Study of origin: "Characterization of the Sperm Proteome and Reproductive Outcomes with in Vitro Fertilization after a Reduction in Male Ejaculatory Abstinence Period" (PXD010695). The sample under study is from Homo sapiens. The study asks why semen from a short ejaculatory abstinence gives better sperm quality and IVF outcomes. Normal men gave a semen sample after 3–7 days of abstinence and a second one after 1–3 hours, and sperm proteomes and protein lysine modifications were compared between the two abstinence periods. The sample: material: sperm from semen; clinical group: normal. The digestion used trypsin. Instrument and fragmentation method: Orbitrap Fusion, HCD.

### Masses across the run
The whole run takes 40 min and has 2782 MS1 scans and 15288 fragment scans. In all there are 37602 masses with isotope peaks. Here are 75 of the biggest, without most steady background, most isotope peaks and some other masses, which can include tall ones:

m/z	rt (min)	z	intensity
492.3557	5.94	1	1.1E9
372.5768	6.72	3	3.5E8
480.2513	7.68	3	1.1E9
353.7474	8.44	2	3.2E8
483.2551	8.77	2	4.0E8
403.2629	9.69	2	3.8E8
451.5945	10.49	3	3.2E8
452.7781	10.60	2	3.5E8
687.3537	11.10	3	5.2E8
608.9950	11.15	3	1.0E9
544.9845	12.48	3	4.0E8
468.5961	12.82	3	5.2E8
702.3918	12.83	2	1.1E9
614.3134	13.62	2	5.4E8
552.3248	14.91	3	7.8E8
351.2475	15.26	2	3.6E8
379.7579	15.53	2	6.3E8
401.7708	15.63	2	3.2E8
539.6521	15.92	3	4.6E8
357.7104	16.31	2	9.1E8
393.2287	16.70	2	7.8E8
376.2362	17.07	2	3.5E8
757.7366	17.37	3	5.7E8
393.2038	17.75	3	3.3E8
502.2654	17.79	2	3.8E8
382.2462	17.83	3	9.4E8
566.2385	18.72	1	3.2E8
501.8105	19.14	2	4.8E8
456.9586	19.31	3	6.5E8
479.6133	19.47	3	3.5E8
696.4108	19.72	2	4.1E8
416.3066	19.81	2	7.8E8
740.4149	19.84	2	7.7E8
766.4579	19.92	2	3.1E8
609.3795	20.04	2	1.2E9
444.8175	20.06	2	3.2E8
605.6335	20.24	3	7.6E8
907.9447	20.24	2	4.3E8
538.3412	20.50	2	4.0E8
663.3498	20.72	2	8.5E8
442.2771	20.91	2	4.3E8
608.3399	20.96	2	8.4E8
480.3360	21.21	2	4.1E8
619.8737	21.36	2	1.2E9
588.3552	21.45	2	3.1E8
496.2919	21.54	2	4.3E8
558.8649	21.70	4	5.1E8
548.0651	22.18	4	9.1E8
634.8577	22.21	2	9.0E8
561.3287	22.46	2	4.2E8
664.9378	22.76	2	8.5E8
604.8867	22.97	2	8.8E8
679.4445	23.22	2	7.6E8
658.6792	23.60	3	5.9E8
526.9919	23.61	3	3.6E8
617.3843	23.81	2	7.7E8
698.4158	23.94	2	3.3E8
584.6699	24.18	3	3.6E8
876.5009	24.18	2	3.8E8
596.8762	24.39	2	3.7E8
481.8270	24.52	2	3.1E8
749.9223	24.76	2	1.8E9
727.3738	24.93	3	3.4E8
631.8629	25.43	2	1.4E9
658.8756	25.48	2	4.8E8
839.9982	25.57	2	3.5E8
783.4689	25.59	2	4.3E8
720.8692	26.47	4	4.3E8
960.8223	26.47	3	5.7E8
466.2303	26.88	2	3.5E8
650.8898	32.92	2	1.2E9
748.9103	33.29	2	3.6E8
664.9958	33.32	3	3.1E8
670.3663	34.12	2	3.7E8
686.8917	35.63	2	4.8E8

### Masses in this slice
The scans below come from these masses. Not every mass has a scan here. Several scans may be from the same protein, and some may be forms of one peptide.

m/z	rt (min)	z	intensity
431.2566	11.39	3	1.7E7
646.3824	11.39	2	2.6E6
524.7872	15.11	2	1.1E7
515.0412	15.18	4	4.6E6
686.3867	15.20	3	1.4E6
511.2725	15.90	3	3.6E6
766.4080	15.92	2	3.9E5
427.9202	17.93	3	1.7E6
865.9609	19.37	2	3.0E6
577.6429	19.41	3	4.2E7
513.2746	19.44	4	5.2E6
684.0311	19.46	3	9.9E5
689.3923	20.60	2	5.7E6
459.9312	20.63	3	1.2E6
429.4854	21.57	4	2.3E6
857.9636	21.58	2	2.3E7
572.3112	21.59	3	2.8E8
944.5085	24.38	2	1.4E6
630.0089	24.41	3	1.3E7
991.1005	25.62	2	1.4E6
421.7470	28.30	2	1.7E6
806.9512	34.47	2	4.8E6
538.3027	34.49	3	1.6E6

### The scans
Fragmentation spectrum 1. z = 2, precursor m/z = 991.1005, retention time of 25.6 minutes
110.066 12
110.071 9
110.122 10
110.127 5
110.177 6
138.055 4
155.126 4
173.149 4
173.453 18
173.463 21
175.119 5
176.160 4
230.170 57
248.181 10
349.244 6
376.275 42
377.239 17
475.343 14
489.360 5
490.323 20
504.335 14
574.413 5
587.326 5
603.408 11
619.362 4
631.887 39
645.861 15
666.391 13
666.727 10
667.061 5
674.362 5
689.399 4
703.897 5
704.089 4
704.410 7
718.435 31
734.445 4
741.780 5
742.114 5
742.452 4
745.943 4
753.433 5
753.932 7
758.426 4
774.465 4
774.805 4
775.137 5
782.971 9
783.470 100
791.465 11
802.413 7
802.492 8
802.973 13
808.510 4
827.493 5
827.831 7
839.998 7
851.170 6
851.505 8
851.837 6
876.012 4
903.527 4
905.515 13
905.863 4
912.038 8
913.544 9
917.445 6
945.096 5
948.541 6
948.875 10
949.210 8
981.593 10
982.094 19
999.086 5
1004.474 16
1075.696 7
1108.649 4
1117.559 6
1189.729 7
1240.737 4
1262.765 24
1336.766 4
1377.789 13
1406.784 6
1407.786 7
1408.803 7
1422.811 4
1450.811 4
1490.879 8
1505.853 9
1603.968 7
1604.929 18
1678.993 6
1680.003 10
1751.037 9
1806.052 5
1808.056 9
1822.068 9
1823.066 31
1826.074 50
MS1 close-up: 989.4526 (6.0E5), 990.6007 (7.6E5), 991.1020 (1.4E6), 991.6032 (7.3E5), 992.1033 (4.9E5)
Identified fragments: 376.275 (y1+ +K(tmt)), 475.343 (y2+ +V), 574.413 (y3+ +V), 734.445 (y4+ +C(cam)), 791.465 (y5+ +G), 905.515 (y6+ +N), 1262.765 (y7+ +K(tmt)), 631.887 (y7++), 1377.789 (y8+ +D), 689.399 (y8++), 1490.879 (y9+ +I), 745.943 (y9++), 1603.968 (y10+ +L), 802.492 (y10++), 377.239 (b1+ +(tmt)-F), 490.323 (b2+ +L), 603.408 (b3+ +I), 718.435 (b4+ +D), 1075.696 (b5+ +K(tmt)), 1189.729 (b6+ +N), 1406.784 (b8+ +GC(cam)), 703.897 (b8++), 1505.853 (b9+ +V), 753.433 (b9++), 1604.929 (b10+ +V), 802.973 (b10++), 349.244 (a1+), 981.593 (parent-H2O++), 982.094 (parent-NH3++), 230.170 (tag ion), 753.932 (b9++ isotope), 1407.786 (b8+ isotope)
Possible identities:
1. (tmt)-FLIDK(tmt)NGC(cam)VVK(tmt) selected as M+1 (prob. 99%)
Protein: Phospholipid hydroperoxide glutathione peroxidase GPX4 (GPX4, P36969)

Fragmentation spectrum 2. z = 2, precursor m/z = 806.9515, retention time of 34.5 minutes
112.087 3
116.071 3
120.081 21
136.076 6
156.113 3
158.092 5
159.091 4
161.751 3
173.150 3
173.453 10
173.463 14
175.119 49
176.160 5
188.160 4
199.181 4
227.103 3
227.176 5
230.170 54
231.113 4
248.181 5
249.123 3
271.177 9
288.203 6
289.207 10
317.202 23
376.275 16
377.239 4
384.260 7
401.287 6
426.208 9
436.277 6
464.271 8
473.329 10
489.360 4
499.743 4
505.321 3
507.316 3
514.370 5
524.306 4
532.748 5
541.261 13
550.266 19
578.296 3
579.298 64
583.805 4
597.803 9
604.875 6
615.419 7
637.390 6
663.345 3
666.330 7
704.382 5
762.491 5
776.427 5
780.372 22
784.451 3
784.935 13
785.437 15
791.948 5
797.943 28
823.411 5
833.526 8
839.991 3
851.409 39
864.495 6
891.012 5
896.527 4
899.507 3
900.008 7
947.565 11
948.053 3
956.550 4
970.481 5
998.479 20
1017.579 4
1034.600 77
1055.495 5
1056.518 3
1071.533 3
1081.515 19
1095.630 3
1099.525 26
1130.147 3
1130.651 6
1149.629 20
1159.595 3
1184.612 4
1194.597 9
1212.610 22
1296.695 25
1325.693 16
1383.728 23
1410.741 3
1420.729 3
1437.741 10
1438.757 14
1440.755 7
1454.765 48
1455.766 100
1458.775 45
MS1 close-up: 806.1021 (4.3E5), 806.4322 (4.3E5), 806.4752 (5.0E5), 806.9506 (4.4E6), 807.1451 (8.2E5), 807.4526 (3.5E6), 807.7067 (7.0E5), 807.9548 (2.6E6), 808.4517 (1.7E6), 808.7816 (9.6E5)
Identified fragments: 175.119 (y1+ +R), 288.203 (y2+ +L), 401.287 (y3+ +L), 514.370 (y4+ +L), 615.419 (y5+ +T), 762.491 (y6+ +F), 833.526 (y7+ +A), 947.565 (y8+ +N), 1034.600 (y9+ +S), 1149.629 (y10+ +D), 1296.695 (y11+ +F), 317.202 (b1+ +(tmt)-S), 464.271 (b2+ +F), 579.298 (b3+ +D), 666.330 (b4+ +S), 780.372 (b5+ +N), 851.409 (b6+ +A), 998.479 (b7+ +F), 1099.525 (b8+ +T), 1212.610 (b9+ +L), 1325.693 (b10+ +L), 158.092 (y1-NH3+), 271.177 (y2-NH3+), 384.260 (y3-NH3+), 1017.579 (y9-NH3+), 1081.515 (b8-H2O+), 1194.597 (b9-H2O+), 289.207 (a1+), 436.277 (a2+), 823.411 (a6+), 970.481 (a7+), 1071.533 (a8+), 1184.612 (a9+), 797.943 (parent-H2O++), 199.181 (int. LL-CO), 227.176 (int. LL), 231.113 (int. FT-H2O), 249.123 (int. FT), 112.087 (immonium R-NH3), 120.081 (immonium F), 230.170 (tag ion)
Possible identities:
1. (tmt)-SFDSNAFTLLLR (prob. 99%)
Protein: COMM domain-containing protein 3 (COMMD3, Q9UBI1)

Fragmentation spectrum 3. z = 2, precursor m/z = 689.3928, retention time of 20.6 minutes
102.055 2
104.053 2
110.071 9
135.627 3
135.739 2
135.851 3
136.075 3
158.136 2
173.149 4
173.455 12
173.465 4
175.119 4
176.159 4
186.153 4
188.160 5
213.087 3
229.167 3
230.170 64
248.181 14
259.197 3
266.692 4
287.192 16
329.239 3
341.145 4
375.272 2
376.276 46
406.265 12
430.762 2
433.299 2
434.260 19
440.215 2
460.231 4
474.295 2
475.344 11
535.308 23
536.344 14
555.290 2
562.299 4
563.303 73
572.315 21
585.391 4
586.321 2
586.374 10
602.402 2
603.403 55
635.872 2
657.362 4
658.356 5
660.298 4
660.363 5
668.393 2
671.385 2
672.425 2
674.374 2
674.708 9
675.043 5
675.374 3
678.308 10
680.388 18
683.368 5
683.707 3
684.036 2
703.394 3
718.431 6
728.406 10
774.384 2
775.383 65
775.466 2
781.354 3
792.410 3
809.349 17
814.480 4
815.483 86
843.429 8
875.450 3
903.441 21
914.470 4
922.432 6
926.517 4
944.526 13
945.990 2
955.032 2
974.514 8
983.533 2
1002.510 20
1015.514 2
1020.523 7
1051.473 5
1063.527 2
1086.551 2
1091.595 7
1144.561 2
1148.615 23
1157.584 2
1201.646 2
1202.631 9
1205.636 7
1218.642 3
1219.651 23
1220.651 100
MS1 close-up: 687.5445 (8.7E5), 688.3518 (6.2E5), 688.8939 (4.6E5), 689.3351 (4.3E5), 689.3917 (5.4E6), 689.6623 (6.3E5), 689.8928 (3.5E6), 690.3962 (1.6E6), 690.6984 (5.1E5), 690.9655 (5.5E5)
Identified fragments: 376.276 (y1+ +K(tmt)), 475.344 (y2+ +V), 603.403 (y3+ +Q), 718.431 (y4+ +D), 815.483 (y5+ +P), 944.526 (y6+ +E), 1091.595 (y7+ +F), 287.192 (b1+ +(tmt)-G), 434.260 (b2+ +F), 563.303 (b3+ +E), 775.383 (b5+ +PD), 903.441 (b6+ +Q), 1002.510 (b7+ +V), 585.391 (y3-H2O+), 586.374 (y3-NH3+), 926.517 (y6-H2O+), 259.197 (a1+), 406.265 (a2+), 535.308 (a3+), 875.450 (a6+), 974.514 (a7+), 680.388 (parent-H2O++), 213.087 (int. PD), 341.145 (int. PDQ), 440.215 (int. PDQV), 102.055 (immonium E), 230.170 (tag ion)
Possible identities:
1. (tmt)-GFEPDQVK(tmt) (prob. 99%)
Protein: Outer dense fiber protein 1 (ODF1, Q14990)

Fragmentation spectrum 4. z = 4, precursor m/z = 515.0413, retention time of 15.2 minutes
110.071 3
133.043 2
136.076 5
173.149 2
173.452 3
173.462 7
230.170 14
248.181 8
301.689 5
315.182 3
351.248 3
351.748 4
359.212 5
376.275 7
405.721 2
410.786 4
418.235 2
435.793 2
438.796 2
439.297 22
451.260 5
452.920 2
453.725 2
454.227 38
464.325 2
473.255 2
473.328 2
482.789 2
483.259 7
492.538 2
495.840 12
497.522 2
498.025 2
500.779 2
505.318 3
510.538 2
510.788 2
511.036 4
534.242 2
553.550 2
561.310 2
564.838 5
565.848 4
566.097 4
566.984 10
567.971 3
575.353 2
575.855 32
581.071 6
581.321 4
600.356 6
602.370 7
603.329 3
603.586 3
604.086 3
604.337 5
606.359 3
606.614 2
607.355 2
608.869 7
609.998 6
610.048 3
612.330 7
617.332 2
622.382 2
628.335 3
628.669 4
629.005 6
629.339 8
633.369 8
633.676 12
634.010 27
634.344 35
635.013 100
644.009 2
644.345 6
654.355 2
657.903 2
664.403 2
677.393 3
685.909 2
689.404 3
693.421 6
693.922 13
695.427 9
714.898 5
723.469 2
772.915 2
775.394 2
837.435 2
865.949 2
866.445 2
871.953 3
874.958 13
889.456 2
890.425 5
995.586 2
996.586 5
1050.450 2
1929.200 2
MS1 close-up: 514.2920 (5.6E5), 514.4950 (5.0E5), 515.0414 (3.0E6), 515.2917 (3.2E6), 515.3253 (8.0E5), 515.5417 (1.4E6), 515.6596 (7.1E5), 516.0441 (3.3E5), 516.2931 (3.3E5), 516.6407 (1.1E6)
Identified fragments: 376.275 (y1+ +K(tmt)), 410.786 (y3++ +SK(tmt)), 439.297 (y4++ +G), 495.840 (y5++ +L), 575.855 (y6++ +C(cam)), 633.369 (y7++ +D), 714.898 (y8++ +Y), 566.984 (y10+++ +NR), 359.212 (b1+ +(tmt)-E), 473.255 (b2+ +N), 315.182 (b3++ +R), 454.227 (b5++ +YD), 534.242 (b6++ +C(cam)), 612.330 (b3-NH3+), 775.394 (b4-NH3+), 890.425 (b5-NH3+), 1050.450 (b6-NH3+), 510.538 (parent-H2O++++), 510.788 (parent-NH3++++), 133.043 (immonium C(cam)), 136.076 (immonium Y), 230.170 (tag ion), 511.036 (parent-NH3++++ isotope)
Possible identities:
1. (tmt)-ENRYDC(cam)LGSK(tmt)K(tmt) (prob. 99%)
Protein: Outer dense fiber protein 1 (ODF1, Q14990)

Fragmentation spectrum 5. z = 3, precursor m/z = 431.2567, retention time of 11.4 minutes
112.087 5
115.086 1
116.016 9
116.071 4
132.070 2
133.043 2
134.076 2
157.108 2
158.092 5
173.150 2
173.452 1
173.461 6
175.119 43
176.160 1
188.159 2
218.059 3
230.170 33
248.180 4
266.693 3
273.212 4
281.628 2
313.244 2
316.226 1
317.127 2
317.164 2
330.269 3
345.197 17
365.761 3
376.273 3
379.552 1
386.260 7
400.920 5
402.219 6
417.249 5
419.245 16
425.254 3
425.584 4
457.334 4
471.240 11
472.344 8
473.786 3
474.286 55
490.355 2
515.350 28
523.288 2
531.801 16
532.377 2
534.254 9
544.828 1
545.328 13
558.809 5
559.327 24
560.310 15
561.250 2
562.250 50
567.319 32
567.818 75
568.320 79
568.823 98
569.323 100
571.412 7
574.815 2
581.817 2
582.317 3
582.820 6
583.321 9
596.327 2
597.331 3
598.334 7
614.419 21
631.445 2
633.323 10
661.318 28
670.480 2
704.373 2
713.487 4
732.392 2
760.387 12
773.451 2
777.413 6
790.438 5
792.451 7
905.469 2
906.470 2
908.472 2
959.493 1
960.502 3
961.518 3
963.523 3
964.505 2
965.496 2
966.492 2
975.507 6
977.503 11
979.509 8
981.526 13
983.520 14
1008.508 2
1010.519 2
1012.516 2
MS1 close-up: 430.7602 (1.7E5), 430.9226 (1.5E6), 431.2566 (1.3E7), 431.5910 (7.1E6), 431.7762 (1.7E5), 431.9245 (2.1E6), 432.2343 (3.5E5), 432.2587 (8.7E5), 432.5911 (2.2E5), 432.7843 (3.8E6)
Identified fragments: 175.119 (y1+ +R), 532.377 (y2+ +K(tmt)), 266.693 (y2++), 631.445 (y3+ +V), 316.226 (y3++), 365.761 (y4++ +V), 474.286 (y6++ +GC(cam)), 345.197 (b1+ +(tmt)-N(deam)), 402.219 (b2+ +G), 562.250 (b3+ +C(cam)), 661.318 (b4+ +V), 760.387 (b5+ +V), 559.327 (b6++ +K(tmt)), 157.108 (y1-H2O+), 158.092 (y1-NH3+), 515.350 (y2-NH3+), 614.419 (y3-NH3+), 713.487 (y4-NH3+), 534.254 (a3+), 633.323 (a4+), 732.392 (a5+), 425.254 (parent-H2O+++), 425.584 (parent-NH3+++), 317.127 (int. GC(cam)V), 112.087 (immonium R-NH3), 133.043 (immonium C(cam)), 230.170 (tag ion)
Possible identities:
1. (tmt)-N(deam)GC(cam)VVK(tmt)R (prob. 99%)
Protein: Phospholipid hydroperoxide glutathione peroxidase GPX4 (GPX4, P36969)

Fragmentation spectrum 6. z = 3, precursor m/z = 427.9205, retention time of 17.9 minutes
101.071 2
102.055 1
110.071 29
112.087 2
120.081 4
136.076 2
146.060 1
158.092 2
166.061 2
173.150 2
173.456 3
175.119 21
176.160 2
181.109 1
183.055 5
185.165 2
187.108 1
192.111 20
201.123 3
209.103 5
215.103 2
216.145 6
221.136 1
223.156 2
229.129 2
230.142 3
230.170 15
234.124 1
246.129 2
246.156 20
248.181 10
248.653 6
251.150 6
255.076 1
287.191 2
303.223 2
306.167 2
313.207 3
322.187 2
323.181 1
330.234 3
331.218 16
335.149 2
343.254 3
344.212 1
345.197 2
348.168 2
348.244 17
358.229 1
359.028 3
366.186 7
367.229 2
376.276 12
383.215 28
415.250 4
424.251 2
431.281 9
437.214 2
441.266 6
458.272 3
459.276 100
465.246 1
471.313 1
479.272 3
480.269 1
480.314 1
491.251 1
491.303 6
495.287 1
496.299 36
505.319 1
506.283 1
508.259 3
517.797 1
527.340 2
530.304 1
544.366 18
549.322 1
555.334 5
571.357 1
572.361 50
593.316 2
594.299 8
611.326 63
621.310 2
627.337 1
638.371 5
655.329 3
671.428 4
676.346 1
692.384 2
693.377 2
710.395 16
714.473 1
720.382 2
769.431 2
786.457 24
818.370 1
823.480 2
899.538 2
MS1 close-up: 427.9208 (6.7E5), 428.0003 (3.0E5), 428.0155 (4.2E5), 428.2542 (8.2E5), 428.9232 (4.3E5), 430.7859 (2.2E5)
Identified fragments: 175.119 (y1+ +R), 246.156 (y2+ +A), 383.215 (y3+ +H), 192.111 (y3++), 496.299 (y4+ +L), 248.653 (y4++), 611.326 (y5+ +D), 306.167 (y5++), 710.395 (y6+ +V), 823.480 (y7+ +L), 331.218 (b1+ +(tmt)-T), 459.276 (b2+ +Q), 572.361 (b3+ +L), 671.428 (b4+ +V), 786.457 (b5+ +D), 899.538 (b6+ +L), 158.092 (y1-NH3+), 229.129 (y2-NH3+), 366.186 (y3-NH3+), 479.272 (y4-NH3+), 593.316 (y5-H2O+), 594.299 (y5-NH3+), 692.384 (y6-H2O+), 441.266 (b2-H2O+), 555.334 (b3-NH3+), 769.431 (b5-NH3+), 303.223 (a1+), 431.281 (a2+), 544.366 (a3+), 181.109 (int. HA-CO), 187.108 (int. VD-CO), 209.103 (int. HA), 215.103 (int. VD), 223.156 (int. LH-CO), 251.150 (int. LH), 322.187 (int. LHA), 437.214 (int. DLHA), 465.246 (int. VDLH), 101.071 (immonium Q), 110.071 (immonium H), 112.087 (immonium R-NH3), 230.170 (tag ion)
Possible identities:
1. (tmt)-TQLVDLHAR (prob. 99%)
Protein: Phospholipid hydroperoxide glutathione peroxidase GPX4 (GPX4, P36969)

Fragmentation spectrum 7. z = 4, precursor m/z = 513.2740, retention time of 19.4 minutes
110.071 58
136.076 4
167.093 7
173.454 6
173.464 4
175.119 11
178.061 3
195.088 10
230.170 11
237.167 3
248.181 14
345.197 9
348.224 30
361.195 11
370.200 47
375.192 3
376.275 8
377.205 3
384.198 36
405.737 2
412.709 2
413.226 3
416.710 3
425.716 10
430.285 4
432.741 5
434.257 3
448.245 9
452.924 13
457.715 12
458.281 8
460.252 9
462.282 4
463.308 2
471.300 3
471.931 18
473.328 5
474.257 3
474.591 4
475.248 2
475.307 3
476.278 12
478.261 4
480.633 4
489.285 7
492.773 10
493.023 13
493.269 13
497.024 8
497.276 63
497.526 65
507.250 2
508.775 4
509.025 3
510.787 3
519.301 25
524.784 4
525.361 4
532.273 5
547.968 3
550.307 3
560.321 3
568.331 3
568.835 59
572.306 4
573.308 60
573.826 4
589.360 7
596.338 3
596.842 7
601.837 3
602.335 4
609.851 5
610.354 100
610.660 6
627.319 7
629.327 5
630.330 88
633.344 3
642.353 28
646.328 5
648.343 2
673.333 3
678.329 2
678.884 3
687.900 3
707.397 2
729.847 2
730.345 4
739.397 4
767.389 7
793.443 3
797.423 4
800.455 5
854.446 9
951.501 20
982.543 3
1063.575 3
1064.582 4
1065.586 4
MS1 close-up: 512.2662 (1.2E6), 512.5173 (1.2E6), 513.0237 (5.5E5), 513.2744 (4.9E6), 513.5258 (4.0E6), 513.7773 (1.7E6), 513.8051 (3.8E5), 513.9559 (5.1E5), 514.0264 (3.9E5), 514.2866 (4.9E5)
Identified fragments: 175.119 (y1+ +R), 348.224 (y3++ +K(tmt)Y), 405.737 (y4++ +D), 462.282 (y5++ +L), 519.301 (y6++ +N), 568.835 (y7++ +V), 642.353 (y8++ +M(ox)), 474.257 (y9+++ +H), 739.397 (y10++ +G), 493.269 (y10+++), 370.200 (y10++++), 345.197 (b1+ +(tmt)-D), 458.281 (b2+ +I), 573.308 (b3+ +D), 630.330 (b4+ +G), 767.389 (b5+ +H), 384.198 (b5++), 457.715 (b6++ +M(ox)), 507.250 (b7++ +V), 678.329 (b10++ +NLD), 793.443 (y4-NH3+), 510.787 (y6-NH3++), 560.321 (y7-NH3++), 610.354 (y8-CH4SO++), 633.344 (y8-H2O++), 707.397 (y10-CH4SO++), 375.192 (b5-H2O++), 430.285 (a2+), 602.335 (a4+), 497.276 (parent-CH4SO++++), 508.775 (parent-H2O++++), 167.093 (int. GH-CO), 195.088 (int. GH), 110.071 (immonium H), 136.076 (immonium Y), 230.170 (tag ion), 474.591 (y9+++ isotope), 497.526 (parent-CH4SO++++ isotope), 509.025 (parent-H2O++++ isotope)
Possible identities:
1. (tmt)-DIDGHM(ox)VNLDK(tmt)YR (prob. 99%)
Protein: Phospholipid hydroperoxide glutathione peroxidase GPX4 (GPX4, P36969)

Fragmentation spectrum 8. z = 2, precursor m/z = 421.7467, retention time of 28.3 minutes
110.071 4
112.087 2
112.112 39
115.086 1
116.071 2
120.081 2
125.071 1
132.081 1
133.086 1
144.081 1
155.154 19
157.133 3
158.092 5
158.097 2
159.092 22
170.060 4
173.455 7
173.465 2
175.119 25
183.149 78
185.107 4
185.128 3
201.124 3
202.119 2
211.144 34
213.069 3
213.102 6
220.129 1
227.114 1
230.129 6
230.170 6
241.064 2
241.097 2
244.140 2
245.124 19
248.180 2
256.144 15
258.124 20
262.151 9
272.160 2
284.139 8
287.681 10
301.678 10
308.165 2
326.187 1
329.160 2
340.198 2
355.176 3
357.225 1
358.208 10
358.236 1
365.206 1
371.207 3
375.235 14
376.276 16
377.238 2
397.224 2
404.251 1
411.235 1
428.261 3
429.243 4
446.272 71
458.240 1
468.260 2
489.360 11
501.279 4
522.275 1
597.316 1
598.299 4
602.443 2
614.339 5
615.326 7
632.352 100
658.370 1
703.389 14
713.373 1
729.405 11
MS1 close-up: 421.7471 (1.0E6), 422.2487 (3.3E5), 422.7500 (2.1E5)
Identified fragments: no assignments
Possible identities: no confident match

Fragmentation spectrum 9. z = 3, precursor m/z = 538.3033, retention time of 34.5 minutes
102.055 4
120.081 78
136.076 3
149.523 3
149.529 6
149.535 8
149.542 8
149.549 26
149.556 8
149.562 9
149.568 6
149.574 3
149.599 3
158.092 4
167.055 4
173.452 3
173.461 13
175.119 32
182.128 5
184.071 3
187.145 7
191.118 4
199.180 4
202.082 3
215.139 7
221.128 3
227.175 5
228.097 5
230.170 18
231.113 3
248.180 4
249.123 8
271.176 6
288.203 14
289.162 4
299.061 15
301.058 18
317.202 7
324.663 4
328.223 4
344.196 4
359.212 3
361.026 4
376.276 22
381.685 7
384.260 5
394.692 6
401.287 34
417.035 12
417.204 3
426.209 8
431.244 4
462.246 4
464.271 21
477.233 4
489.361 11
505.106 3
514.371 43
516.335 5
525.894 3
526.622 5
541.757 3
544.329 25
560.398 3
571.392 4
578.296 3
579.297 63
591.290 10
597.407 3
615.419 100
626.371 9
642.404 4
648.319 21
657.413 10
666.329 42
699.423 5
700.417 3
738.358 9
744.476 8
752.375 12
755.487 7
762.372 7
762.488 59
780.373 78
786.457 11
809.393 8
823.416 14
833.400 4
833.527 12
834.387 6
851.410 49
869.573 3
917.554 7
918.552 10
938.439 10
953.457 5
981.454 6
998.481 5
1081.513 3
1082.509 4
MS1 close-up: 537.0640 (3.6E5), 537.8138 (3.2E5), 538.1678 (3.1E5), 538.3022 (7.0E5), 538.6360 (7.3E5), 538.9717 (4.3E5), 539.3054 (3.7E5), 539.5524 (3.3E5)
Same neutral mass as scan 2, at another charge and at about the same time. The peaks in common include scan 2's b7+, y1+, y2+, y3+, y4+, y5+, y6+ and y7+.
Identified fragments: 175.119 (y1+ +R), 288.203 (y2+ +L), 401.287 (y3+ +L), 514.371 (y4+ +L), 615.419 (y5+ +T), 762.488 (y6+ +F), 833.527 (y7+ +A), 317.202 (b1+ +(tmt)-S), 464.271 (b2+ +F), 579.297 (b3+ +D), 666.329 (b4+ +S), 780.373 (b5+ +N), 851.410 (b6+ +A), 998.481 (b7+ +F), 158.092 (y1-NH3+), 271.176 (y2-NH3+), 384.260 (y3-NH3+), 597.407 (y5-H2O+), 744.476 (y6-H2O+), 648.319 (b4-H2O+), 833.400 (b6-H2O+), 834.387 (b6-NH3+), 981.454 (b7-NH3+), 1081.513 (b8-H2O+), 1082.509 (b8-NH3+), 752.375 (a5+), 823.416 (a6+), 184.071 (int. SN-H2O), 187.145 (int. TL-CO), 199.180 (int. LL-CO), 202.082 (int. SN), 215.139 (int. TL), 221.128 (int. FT-CO), 227.175 (int. LL), 231.113 (int. FT-H2O), 249.123 (int. FT), 328.223 (int. TLL), 120.081 (immonium F), 230.170 (tag ion)
Possible identities:
1. (tmt)-SFDSNAFTLLLR (prob. 99%)
Protein: COMM domain-containing protein 3 (COMMD3, Q9UBI1)

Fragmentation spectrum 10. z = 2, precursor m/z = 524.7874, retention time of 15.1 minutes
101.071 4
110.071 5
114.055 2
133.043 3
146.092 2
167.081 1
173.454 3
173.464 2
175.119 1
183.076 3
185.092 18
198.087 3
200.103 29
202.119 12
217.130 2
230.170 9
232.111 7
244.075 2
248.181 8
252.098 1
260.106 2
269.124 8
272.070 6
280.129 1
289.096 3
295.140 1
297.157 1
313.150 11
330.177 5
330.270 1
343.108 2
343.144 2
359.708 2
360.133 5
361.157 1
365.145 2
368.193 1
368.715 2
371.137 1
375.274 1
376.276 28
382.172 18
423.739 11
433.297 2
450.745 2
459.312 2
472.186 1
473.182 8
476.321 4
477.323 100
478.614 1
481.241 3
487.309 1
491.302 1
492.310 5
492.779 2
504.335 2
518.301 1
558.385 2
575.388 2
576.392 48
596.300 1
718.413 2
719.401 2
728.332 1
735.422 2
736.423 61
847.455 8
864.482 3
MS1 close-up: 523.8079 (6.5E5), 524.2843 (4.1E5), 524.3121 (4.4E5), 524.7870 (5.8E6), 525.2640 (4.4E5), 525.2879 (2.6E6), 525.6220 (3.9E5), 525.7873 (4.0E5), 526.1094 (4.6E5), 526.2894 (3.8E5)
Identified fragments: 376.276 (y1+ +K(tmt)), 477.323 (y2+ +T), 576.392 (y3+ +V), 736.423 (y4+ +C(cam)), 368.715 (y4++), 864.482 (y5+ +Q), 114.055 (b1+ +(ac)-A), 185.092 (b2+ +A), 313.150 (b3+ +Q), 473.182 (b4+ +C(cam)), 459.312 (y2-H2O+), 558.385 (y3-H2O+), 718.413 (y4-H2O+), 719.401 (y4-NH3+), 359.708 (y4-H2O++), 847.455 (y5-NH3+), 423.739 (y5-H2O++), 167.081 (b2-H2O+), 295.140 (b3-H2O+), 200.103 (int. AQ), 232.111 (int. C(cam)V-CO), 260.106 (int. C(cam)V), 289.096 (int. QC(cam)), 343.144 (int. C(cam)VT-H2O), 360.133 (int. AQC(cam)), 361.157 (int. C(cam)VT), 101.071 (immonium Q), 133.043 (immonium C(cam)), 230.170 (tag ion)
Possible identities:
1. (ac)-AAQC(cam)VTK(tmt) (prob. 99%)
Protein: Copine-3 (CPNE3, O75131)

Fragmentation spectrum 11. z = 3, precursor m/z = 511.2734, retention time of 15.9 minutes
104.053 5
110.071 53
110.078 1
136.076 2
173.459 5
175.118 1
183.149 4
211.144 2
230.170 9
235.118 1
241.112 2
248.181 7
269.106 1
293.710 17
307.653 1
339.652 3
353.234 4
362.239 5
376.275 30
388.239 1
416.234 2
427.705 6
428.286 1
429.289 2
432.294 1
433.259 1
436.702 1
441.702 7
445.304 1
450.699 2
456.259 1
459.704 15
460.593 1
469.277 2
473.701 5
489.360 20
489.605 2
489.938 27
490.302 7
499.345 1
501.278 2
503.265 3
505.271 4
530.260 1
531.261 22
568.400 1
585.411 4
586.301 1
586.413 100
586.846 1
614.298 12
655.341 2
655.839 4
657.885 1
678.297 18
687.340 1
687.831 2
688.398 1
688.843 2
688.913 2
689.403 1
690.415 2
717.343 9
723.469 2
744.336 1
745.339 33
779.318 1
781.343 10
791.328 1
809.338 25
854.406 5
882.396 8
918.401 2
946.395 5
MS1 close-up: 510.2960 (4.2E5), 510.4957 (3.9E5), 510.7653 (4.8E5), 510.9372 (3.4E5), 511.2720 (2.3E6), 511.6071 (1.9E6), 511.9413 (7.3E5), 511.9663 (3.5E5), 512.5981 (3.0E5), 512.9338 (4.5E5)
Identified fragments: 376.275 (y1+ +K(tmt)), 489.360 (y2+ +L), 586.413 (y3+ +P), 293.710 (y3++), 723.469 (y4+ +H), 362.239 (y4++), 501.278 (y6++ +M(ox)M), 416.234 (b2+ +(tmt)-GE), 531.261 (b3+ +D), 678.297 (b4+ +M(ox)), 809.338 (b5+ +M), 946.395 (b6+ +H), 473.701 (b6++), 568.400 (y3-H2O+), 469.277 (y6-CH4SO++), 614.298 (b4-CH4SO+), 745.339 (b5-CH4SO+), 791.328 (b5-H2O+), 882.396 (b6-CH4SO+), 388.239 (a2+), 503.265 (a3+), 781.343 (a5+), 918.401 (a6+), 489.938 (parent-CH4SO+++), 505.271 (parent-H2O+++), 183.149 (int. PL-CO), 211.144 (int. PL), 235.118 (int. HP), 241.112 (int. MH-CO), 269.106 (int. MH), 104.053 (immonium M), 110.071 (immonium H), 230.170 (tag ion)
Possible identities:
1. (tmt)-GEDM(ox)MHPLK(tmt) (prob. 99%)
Protein: DnaJ homolog subfamily A member 2 (DNAJA2, O60884)

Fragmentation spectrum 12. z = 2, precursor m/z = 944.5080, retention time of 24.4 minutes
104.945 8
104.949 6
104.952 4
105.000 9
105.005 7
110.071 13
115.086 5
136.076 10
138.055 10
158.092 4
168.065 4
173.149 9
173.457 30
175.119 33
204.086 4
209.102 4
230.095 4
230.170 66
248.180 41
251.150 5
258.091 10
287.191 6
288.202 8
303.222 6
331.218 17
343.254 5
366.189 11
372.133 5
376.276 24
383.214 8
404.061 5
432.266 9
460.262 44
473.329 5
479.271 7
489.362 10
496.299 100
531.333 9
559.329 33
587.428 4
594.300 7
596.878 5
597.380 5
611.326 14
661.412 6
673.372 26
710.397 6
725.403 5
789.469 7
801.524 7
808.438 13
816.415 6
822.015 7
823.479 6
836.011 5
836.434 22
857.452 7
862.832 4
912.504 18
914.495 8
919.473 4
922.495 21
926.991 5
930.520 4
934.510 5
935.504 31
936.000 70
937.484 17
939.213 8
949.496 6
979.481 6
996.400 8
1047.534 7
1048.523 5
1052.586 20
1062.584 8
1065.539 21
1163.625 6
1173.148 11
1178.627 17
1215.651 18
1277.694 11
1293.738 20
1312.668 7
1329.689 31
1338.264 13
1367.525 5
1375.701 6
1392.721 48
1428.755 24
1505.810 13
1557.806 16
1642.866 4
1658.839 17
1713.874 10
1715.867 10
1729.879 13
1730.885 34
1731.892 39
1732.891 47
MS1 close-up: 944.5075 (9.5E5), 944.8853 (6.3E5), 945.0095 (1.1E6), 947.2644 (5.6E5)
Relative to scan 6, this peptide measures about 606.26 Da heavier. Shared peaks include that scan's b1+, y1+, y3+, y4+, y5+, y6+ and y7+. Moved by the same mass: that scan's b2+ to 1065.539 (b7+ here), b3+ to 1178.627 (b8+ here), b4+ to 1277.694 (b9+ here), b5+ to 1392.721 (b10+ here), b6+ to 1505.810 (b11+ here).
Identified fragments: 175.119 (y1+ +R), 383.214 (y3+ +HA), 496.299 (y4+ +L), 611.326 (y5+ +D), 710.397 (y6+ +V), 823.479 (y7+ +L), 1052.586 (y9+ +TQ), 1215.651 (y10+ +Y), 1329.689 (y11+ +N), 1428.755 (y12+ +V), 1557.806 (y13+ +E), 331.218 (b1+ +(tmt)-T), 460.262 (b2+ +E), 559.329 (b3+ +V), 673.372 (b4+ +N), 836.434 (b5+ +Y), 937.484 (b6+ +T), 1065.539 (b7+ +Q), 1178.627 (b8+ +L), 1277.694 (b9+ +V), 1392.721 (b10+ +D), 1505.810 (b11+ +L), 1642.866 (b12+ +H), 857.452 (b13++ +A), 158.092 (y1-NH3+), 366.189 (y3-NH3+), 479.271 (y4-NH3+), 594.300 (y5-NH3+), 934.510 (y8-NH3+), 1312.668 (y11-NH3+), 919.473 (b6-H2O+), 1047.534 (b7-H2O+), 1048.523 (b7-NH3+), 1375.701 (b10-NH3+), 303.222 (a1+), 432.266 (a2+), 531.333 (a3+), 808.438 (a5+), 935.504 (parent-H2O++), 936.000 (parent-NH3++), 209.102 (int. HA), 251.150 (int. LH), 110.071 (immonium H), 136.076 (immonium Y), 230.170 (tag ion)
Possible identities:
1. (tmt)-TEVNYTQLVDLHAR (prob. 99%)
Protein: Phospholipid hydroperoxide glutathione peroxidase GPX4 (GPX4, P36969)

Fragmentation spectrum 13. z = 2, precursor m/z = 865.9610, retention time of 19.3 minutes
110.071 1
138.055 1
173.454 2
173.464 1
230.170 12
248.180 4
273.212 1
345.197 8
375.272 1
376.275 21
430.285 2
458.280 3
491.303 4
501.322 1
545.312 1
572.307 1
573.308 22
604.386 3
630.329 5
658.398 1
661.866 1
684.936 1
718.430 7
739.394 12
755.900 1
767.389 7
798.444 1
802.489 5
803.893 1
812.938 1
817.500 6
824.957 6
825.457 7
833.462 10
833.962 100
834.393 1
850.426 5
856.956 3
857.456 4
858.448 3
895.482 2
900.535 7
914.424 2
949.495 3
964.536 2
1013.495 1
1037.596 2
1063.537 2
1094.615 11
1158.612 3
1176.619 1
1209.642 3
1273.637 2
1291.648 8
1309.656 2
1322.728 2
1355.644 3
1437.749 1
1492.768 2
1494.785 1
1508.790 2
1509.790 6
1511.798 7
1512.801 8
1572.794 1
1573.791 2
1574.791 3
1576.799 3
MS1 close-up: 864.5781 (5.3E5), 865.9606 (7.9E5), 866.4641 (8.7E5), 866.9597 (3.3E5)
Against scan 7, the neutral mass is about 319.16 Da lighter. Recurring here: that scan's b1+, b2+, b3+, b4+ and b5+.
Identified fragments: 376.275 (y1+ +K(tmt)), 491.303 (y2+ +D), 604.386 (y3+ +L), 718.430 (y4+ +N), 817.500 (y5+ +V), 964.536 (y6+ +M(ox)), 1158.612 (y8+ +GH), 1273.637 (y9+ +D), 345.197 (b1+ +(tmt)-D), 458.280 (b2+ +I), 573.308 (b3+ +D), 630.329 (b4+ +G), 767.389 (b5+ +H), 914.424 (b6+ +M(ox)), 1013.495 (b7+ +V), 1355.644 (b10+ +NLD), 900.535 (y6-CH4SO+), 1037.596 (y7-CH4SO+), 1094.615 (y8-CH4SO+), 1209.642 (y9-CH4SO+), 1322.728 (y10-CH4SO+), 850.426 (b6-CH4SO+), 949.495 (b7-CH4SO+), 1063.537 (b8-CH4SO+), 1176.619 (b9-CH4SO+), 1291.648 (b10-CH4SO+), 430.285 (a2+), 545.312 (a3+), 739.394 (a5+), 833.962 (parent-CH4SO++), 856.956 (parent-H2O++), 110.071 (immonium H), 230.170 (tag ion), 857.456 (parent-H2O++ isotope)
Possible identities:
1. (tmt)-DIDGHM(ox)VNLDK(tmt) (prob. 99%)
Protein: Phospholipid hydroperoxide glutathione peroxidase GPX4 (GPX4, P36969)

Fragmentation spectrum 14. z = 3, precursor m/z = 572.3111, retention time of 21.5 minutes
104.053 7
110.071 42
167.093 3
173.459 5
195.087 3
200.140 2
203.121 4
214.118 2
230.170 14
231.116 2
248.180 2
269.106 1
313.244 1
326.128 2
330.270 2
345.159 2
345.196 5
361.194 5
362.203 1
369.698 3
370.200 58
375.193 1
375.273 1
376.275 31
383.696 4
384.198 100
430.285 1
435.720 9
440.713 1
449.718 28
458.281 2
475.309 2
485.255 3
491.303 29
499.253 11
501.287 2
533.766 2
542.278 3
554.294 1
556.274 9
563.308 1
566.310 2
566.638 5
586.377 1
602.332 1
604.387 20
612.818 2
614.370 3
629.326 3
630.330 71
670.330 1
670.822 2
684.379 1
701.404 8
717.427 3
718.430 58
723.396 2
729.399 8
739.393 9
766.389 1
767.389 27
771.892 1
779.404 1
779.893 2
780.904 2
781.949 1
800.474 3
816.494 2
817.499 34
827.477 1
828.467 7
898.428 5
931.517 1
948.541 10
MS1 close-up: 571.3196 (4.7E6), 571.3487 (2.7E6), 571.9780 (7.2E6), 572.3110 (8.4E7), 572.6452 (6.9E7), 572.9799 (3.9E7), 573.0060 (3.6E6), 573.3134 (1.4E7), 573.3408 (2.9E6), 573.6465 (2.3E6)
Against scan 13, this peptide measures about 16.00 Da lighter. Shared peaks include scan 13's b2+, b4+, b5+, y1+, y2+, y3+, y4+ and y5+. Moved by the same mass: scan 13's b6+ to 898.428, y6+ to 948.541.
Identified fragments: 376.275 (y1+ +K(tmt)), 491.303 (y2+ +D), 604.387 (y3+ +L), 718.430 (y4+ +N), 817.499 (y5+ +V), 948.541 (y6+ +M), 629.326 (y9++ +DGH), 345.196 (b1+ +(tmt)-D), 458.281 (b2+ +I), 630.330 (b4+ +DG), 767.389 (b5+ +H), 384.198 (b5++), 898.428 (b6+ +M), 449.718 (b6++), 499.253 (b7++ +V), 556.274 (b8++ +N), 612.818 (b9++ +L), 670.330 (b10++ +D), 586.377 (y3-H2O+), 701.404 (y4-NH3+), 800.474 (y5-NH3+), 931.517 (y6-NH3+), 375.193 (b5-H2O++), 440.713 (b6-H2O++), 430.285 (a2+), 602.332 (a4+), 739.393 (a5+), 566.310 (parent-H2O+++), 566.638 (parent-NH3+++), 167.093 (int. GH-CO), 195.087 (int. GH), 203.121 (int. MV-CO), 214.118 (int. VN), 231.116 (int. MV), 269.106 (int. HM), 326.128 (int. GHM), 345.159 (int. MVN), 104.053 (immonium M), 110.071 (immonium H), 230.170 (tag ion)
Possible identities:
1. (tmt)-DIDGHMVNLDK(tmt) (prob. 99%)
Protein: Phospholipid hydroperoxide glutathione peroxidase GPX4 (GPX4, P36969)

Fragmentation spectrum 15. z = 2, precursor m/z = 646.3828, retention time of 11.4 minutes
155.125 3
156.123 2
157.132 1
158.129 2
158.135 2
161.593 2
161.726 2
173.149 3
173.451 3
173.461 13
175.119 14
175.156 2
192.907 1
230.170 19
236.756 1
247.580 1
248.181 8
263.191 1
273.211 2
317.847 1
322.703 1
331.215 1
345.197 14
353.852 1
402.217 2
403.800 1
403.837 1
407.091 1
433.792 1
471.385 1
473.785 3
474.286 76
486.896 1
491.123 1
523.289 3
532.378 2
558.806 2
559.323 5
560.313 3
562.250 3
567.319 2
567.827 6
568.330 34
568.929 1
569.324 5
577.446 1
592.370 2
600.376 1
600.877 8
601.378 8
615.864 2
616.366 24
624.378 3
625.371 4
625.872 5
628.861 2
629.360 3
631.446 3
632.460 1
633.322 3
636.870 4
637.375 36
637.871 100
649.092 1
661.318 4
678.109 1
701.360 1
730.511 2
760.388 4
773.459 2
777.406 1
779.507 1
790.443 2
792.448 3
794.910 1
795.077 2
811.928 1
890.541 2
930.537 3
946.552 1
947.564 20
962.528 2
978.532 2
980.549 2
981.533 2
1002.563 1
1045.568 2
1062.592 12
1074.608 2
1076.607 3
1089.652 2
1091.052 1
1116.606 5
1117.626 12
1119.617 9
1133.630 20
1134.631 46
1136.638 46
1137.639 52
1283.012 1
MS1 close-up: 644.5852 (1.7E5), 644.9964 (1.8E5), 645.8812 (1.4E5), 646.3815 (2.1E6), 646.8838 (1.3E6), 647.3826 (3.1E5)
Same neutral mass as scan 5, in a different charge state and at about the same time. Shared peaks include scan 5's b3+, b4+, b5+, b6++, y1+, y2+, y3+ and y6++.
Identified fragments: 175.119 (y1+ +R), 532.378 (y2+ +K(tmt)), 631.446 (y3+ +V), 730.511 (y4+ +V), 890.541 (y5+ +C(cam)), 947.564 (y6+ +G), 474.286 (y6++), 345.197 (b1+ +(tmt)-N(deam)), 402.217 (b2+ +G), 562.250 (b3+ +C(cam)), 661.318 (b4+ +V), 760.388 (b5+ +V), 1117.626 (b6+ +K(tmt)), 559.323 (b6++), 930.537 (y6-NH3+), 633.322 (a4+), 1089.652 (a6+), 637.375 (parent-H2O++), 637.871 (parent-NH3++), 230.170 (tag ion)
Possible identities:
1. (tmt)-N(deam)GC(cam)VVK(tmt)R (prob. 99%)
Protein: Phospholipid hydroperoxide glutathione peroxidase GPX4 (GPX4, P36969)

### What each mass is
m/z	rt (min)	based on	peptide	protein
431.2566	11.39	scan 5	(tmt)-N(deam)GC(cam)VVK(tmt)R	GPX4
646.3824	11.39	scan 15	(tmt)-N(deam)GC(cam)VVK(tmt)R	GPX4
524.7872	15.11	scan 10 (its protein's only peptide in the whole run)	(ac)-AAQC(cam)VTK(tmt)	CPNE3 (rests on one peptide)
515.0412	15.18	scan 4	(tmt)-ENRYDC(cam)LGSK(tmt)K(tmt)	ODF1
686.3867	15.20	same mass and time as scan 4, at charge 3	(tmt)-ENRYDC(cam)LGSK(tmt)K(tmt)	ODF1
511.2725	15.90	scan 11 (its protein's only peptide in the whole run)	(tmt)-GEDM(ox)MHPLK(tmt)	DNAJA2 (rests on one peptide)
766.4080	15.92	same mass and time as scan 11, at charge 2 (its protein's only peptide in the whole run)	(tmt)-GEDM(ox)MHPLK(tmt)	DNAJA2 (rests on one peptide)
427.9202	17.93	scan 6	(tmt)-TQLVDLHAR	GPX4
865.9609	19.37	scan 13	(tmt)-DIDGHM(ox)VNLDK(tmt)	GPX4
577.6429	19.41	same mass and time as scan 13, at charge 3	(tmt)-DIDGHM(ox)VNLDK(tmt)	GPX4
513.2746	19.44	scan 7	(tmt)-DIDGHM(ox)VNLDK(tmt)YR	GPX4
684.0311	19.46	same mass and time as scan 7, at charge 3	(tmt)-DIDGHM(ox)VNLDK(tmt)YR	GPX4
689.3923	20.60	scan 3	(tmt)-GFEPDQVK(tmt)	ODF1
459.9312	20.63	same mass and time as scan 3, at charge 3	(tmt)-GFEPDQVK(tmt)	ODF1
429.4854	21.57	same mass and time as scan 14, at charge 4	(tmt)-DIDGHMVNLDK(tmt)	GPX4
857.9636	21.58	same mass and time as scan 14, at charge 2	(tmt)-DIDGHMVNLDK(tmt)	GPX4
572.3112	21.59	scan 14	(tmt)-DIDGHMVNLDK(tmt)	GPX4
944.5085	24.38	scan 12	(tmt)-TEVNYTQLVDLHAR	GPX4
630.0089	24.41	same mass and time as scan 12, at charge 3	(tmt)-TEVNYTQLVDLHAR	GPX4
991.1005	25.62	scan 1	(tmt)-FLIDK(tmt)NGC(cam)VVK(tmt) selected as M+1	GPX4
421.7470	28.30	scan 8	unknown	-
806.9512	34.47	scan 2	(tmt)-SFDSNAFTLLLR	COMMD3
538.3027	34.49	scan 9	(tmt)-SFDSNAFTLLLR	COMMD3

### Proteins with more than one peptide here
- Scans 1, 5, 6, 7, 12, 13, 14 and 15: 6 peptides of Phospholipid hydroperoxide glutathione peroxidase GPX4 (GPX4, P36969). These scans cover residues 48-60, 76-89 and 168-179 of its 197 residues.
- Scans 3 and 4: 2 peptides of Outer dense fiber protein 1 (ODF1, Q14990). These scans cover residues 133-140 and 155-165 of its 250 residues.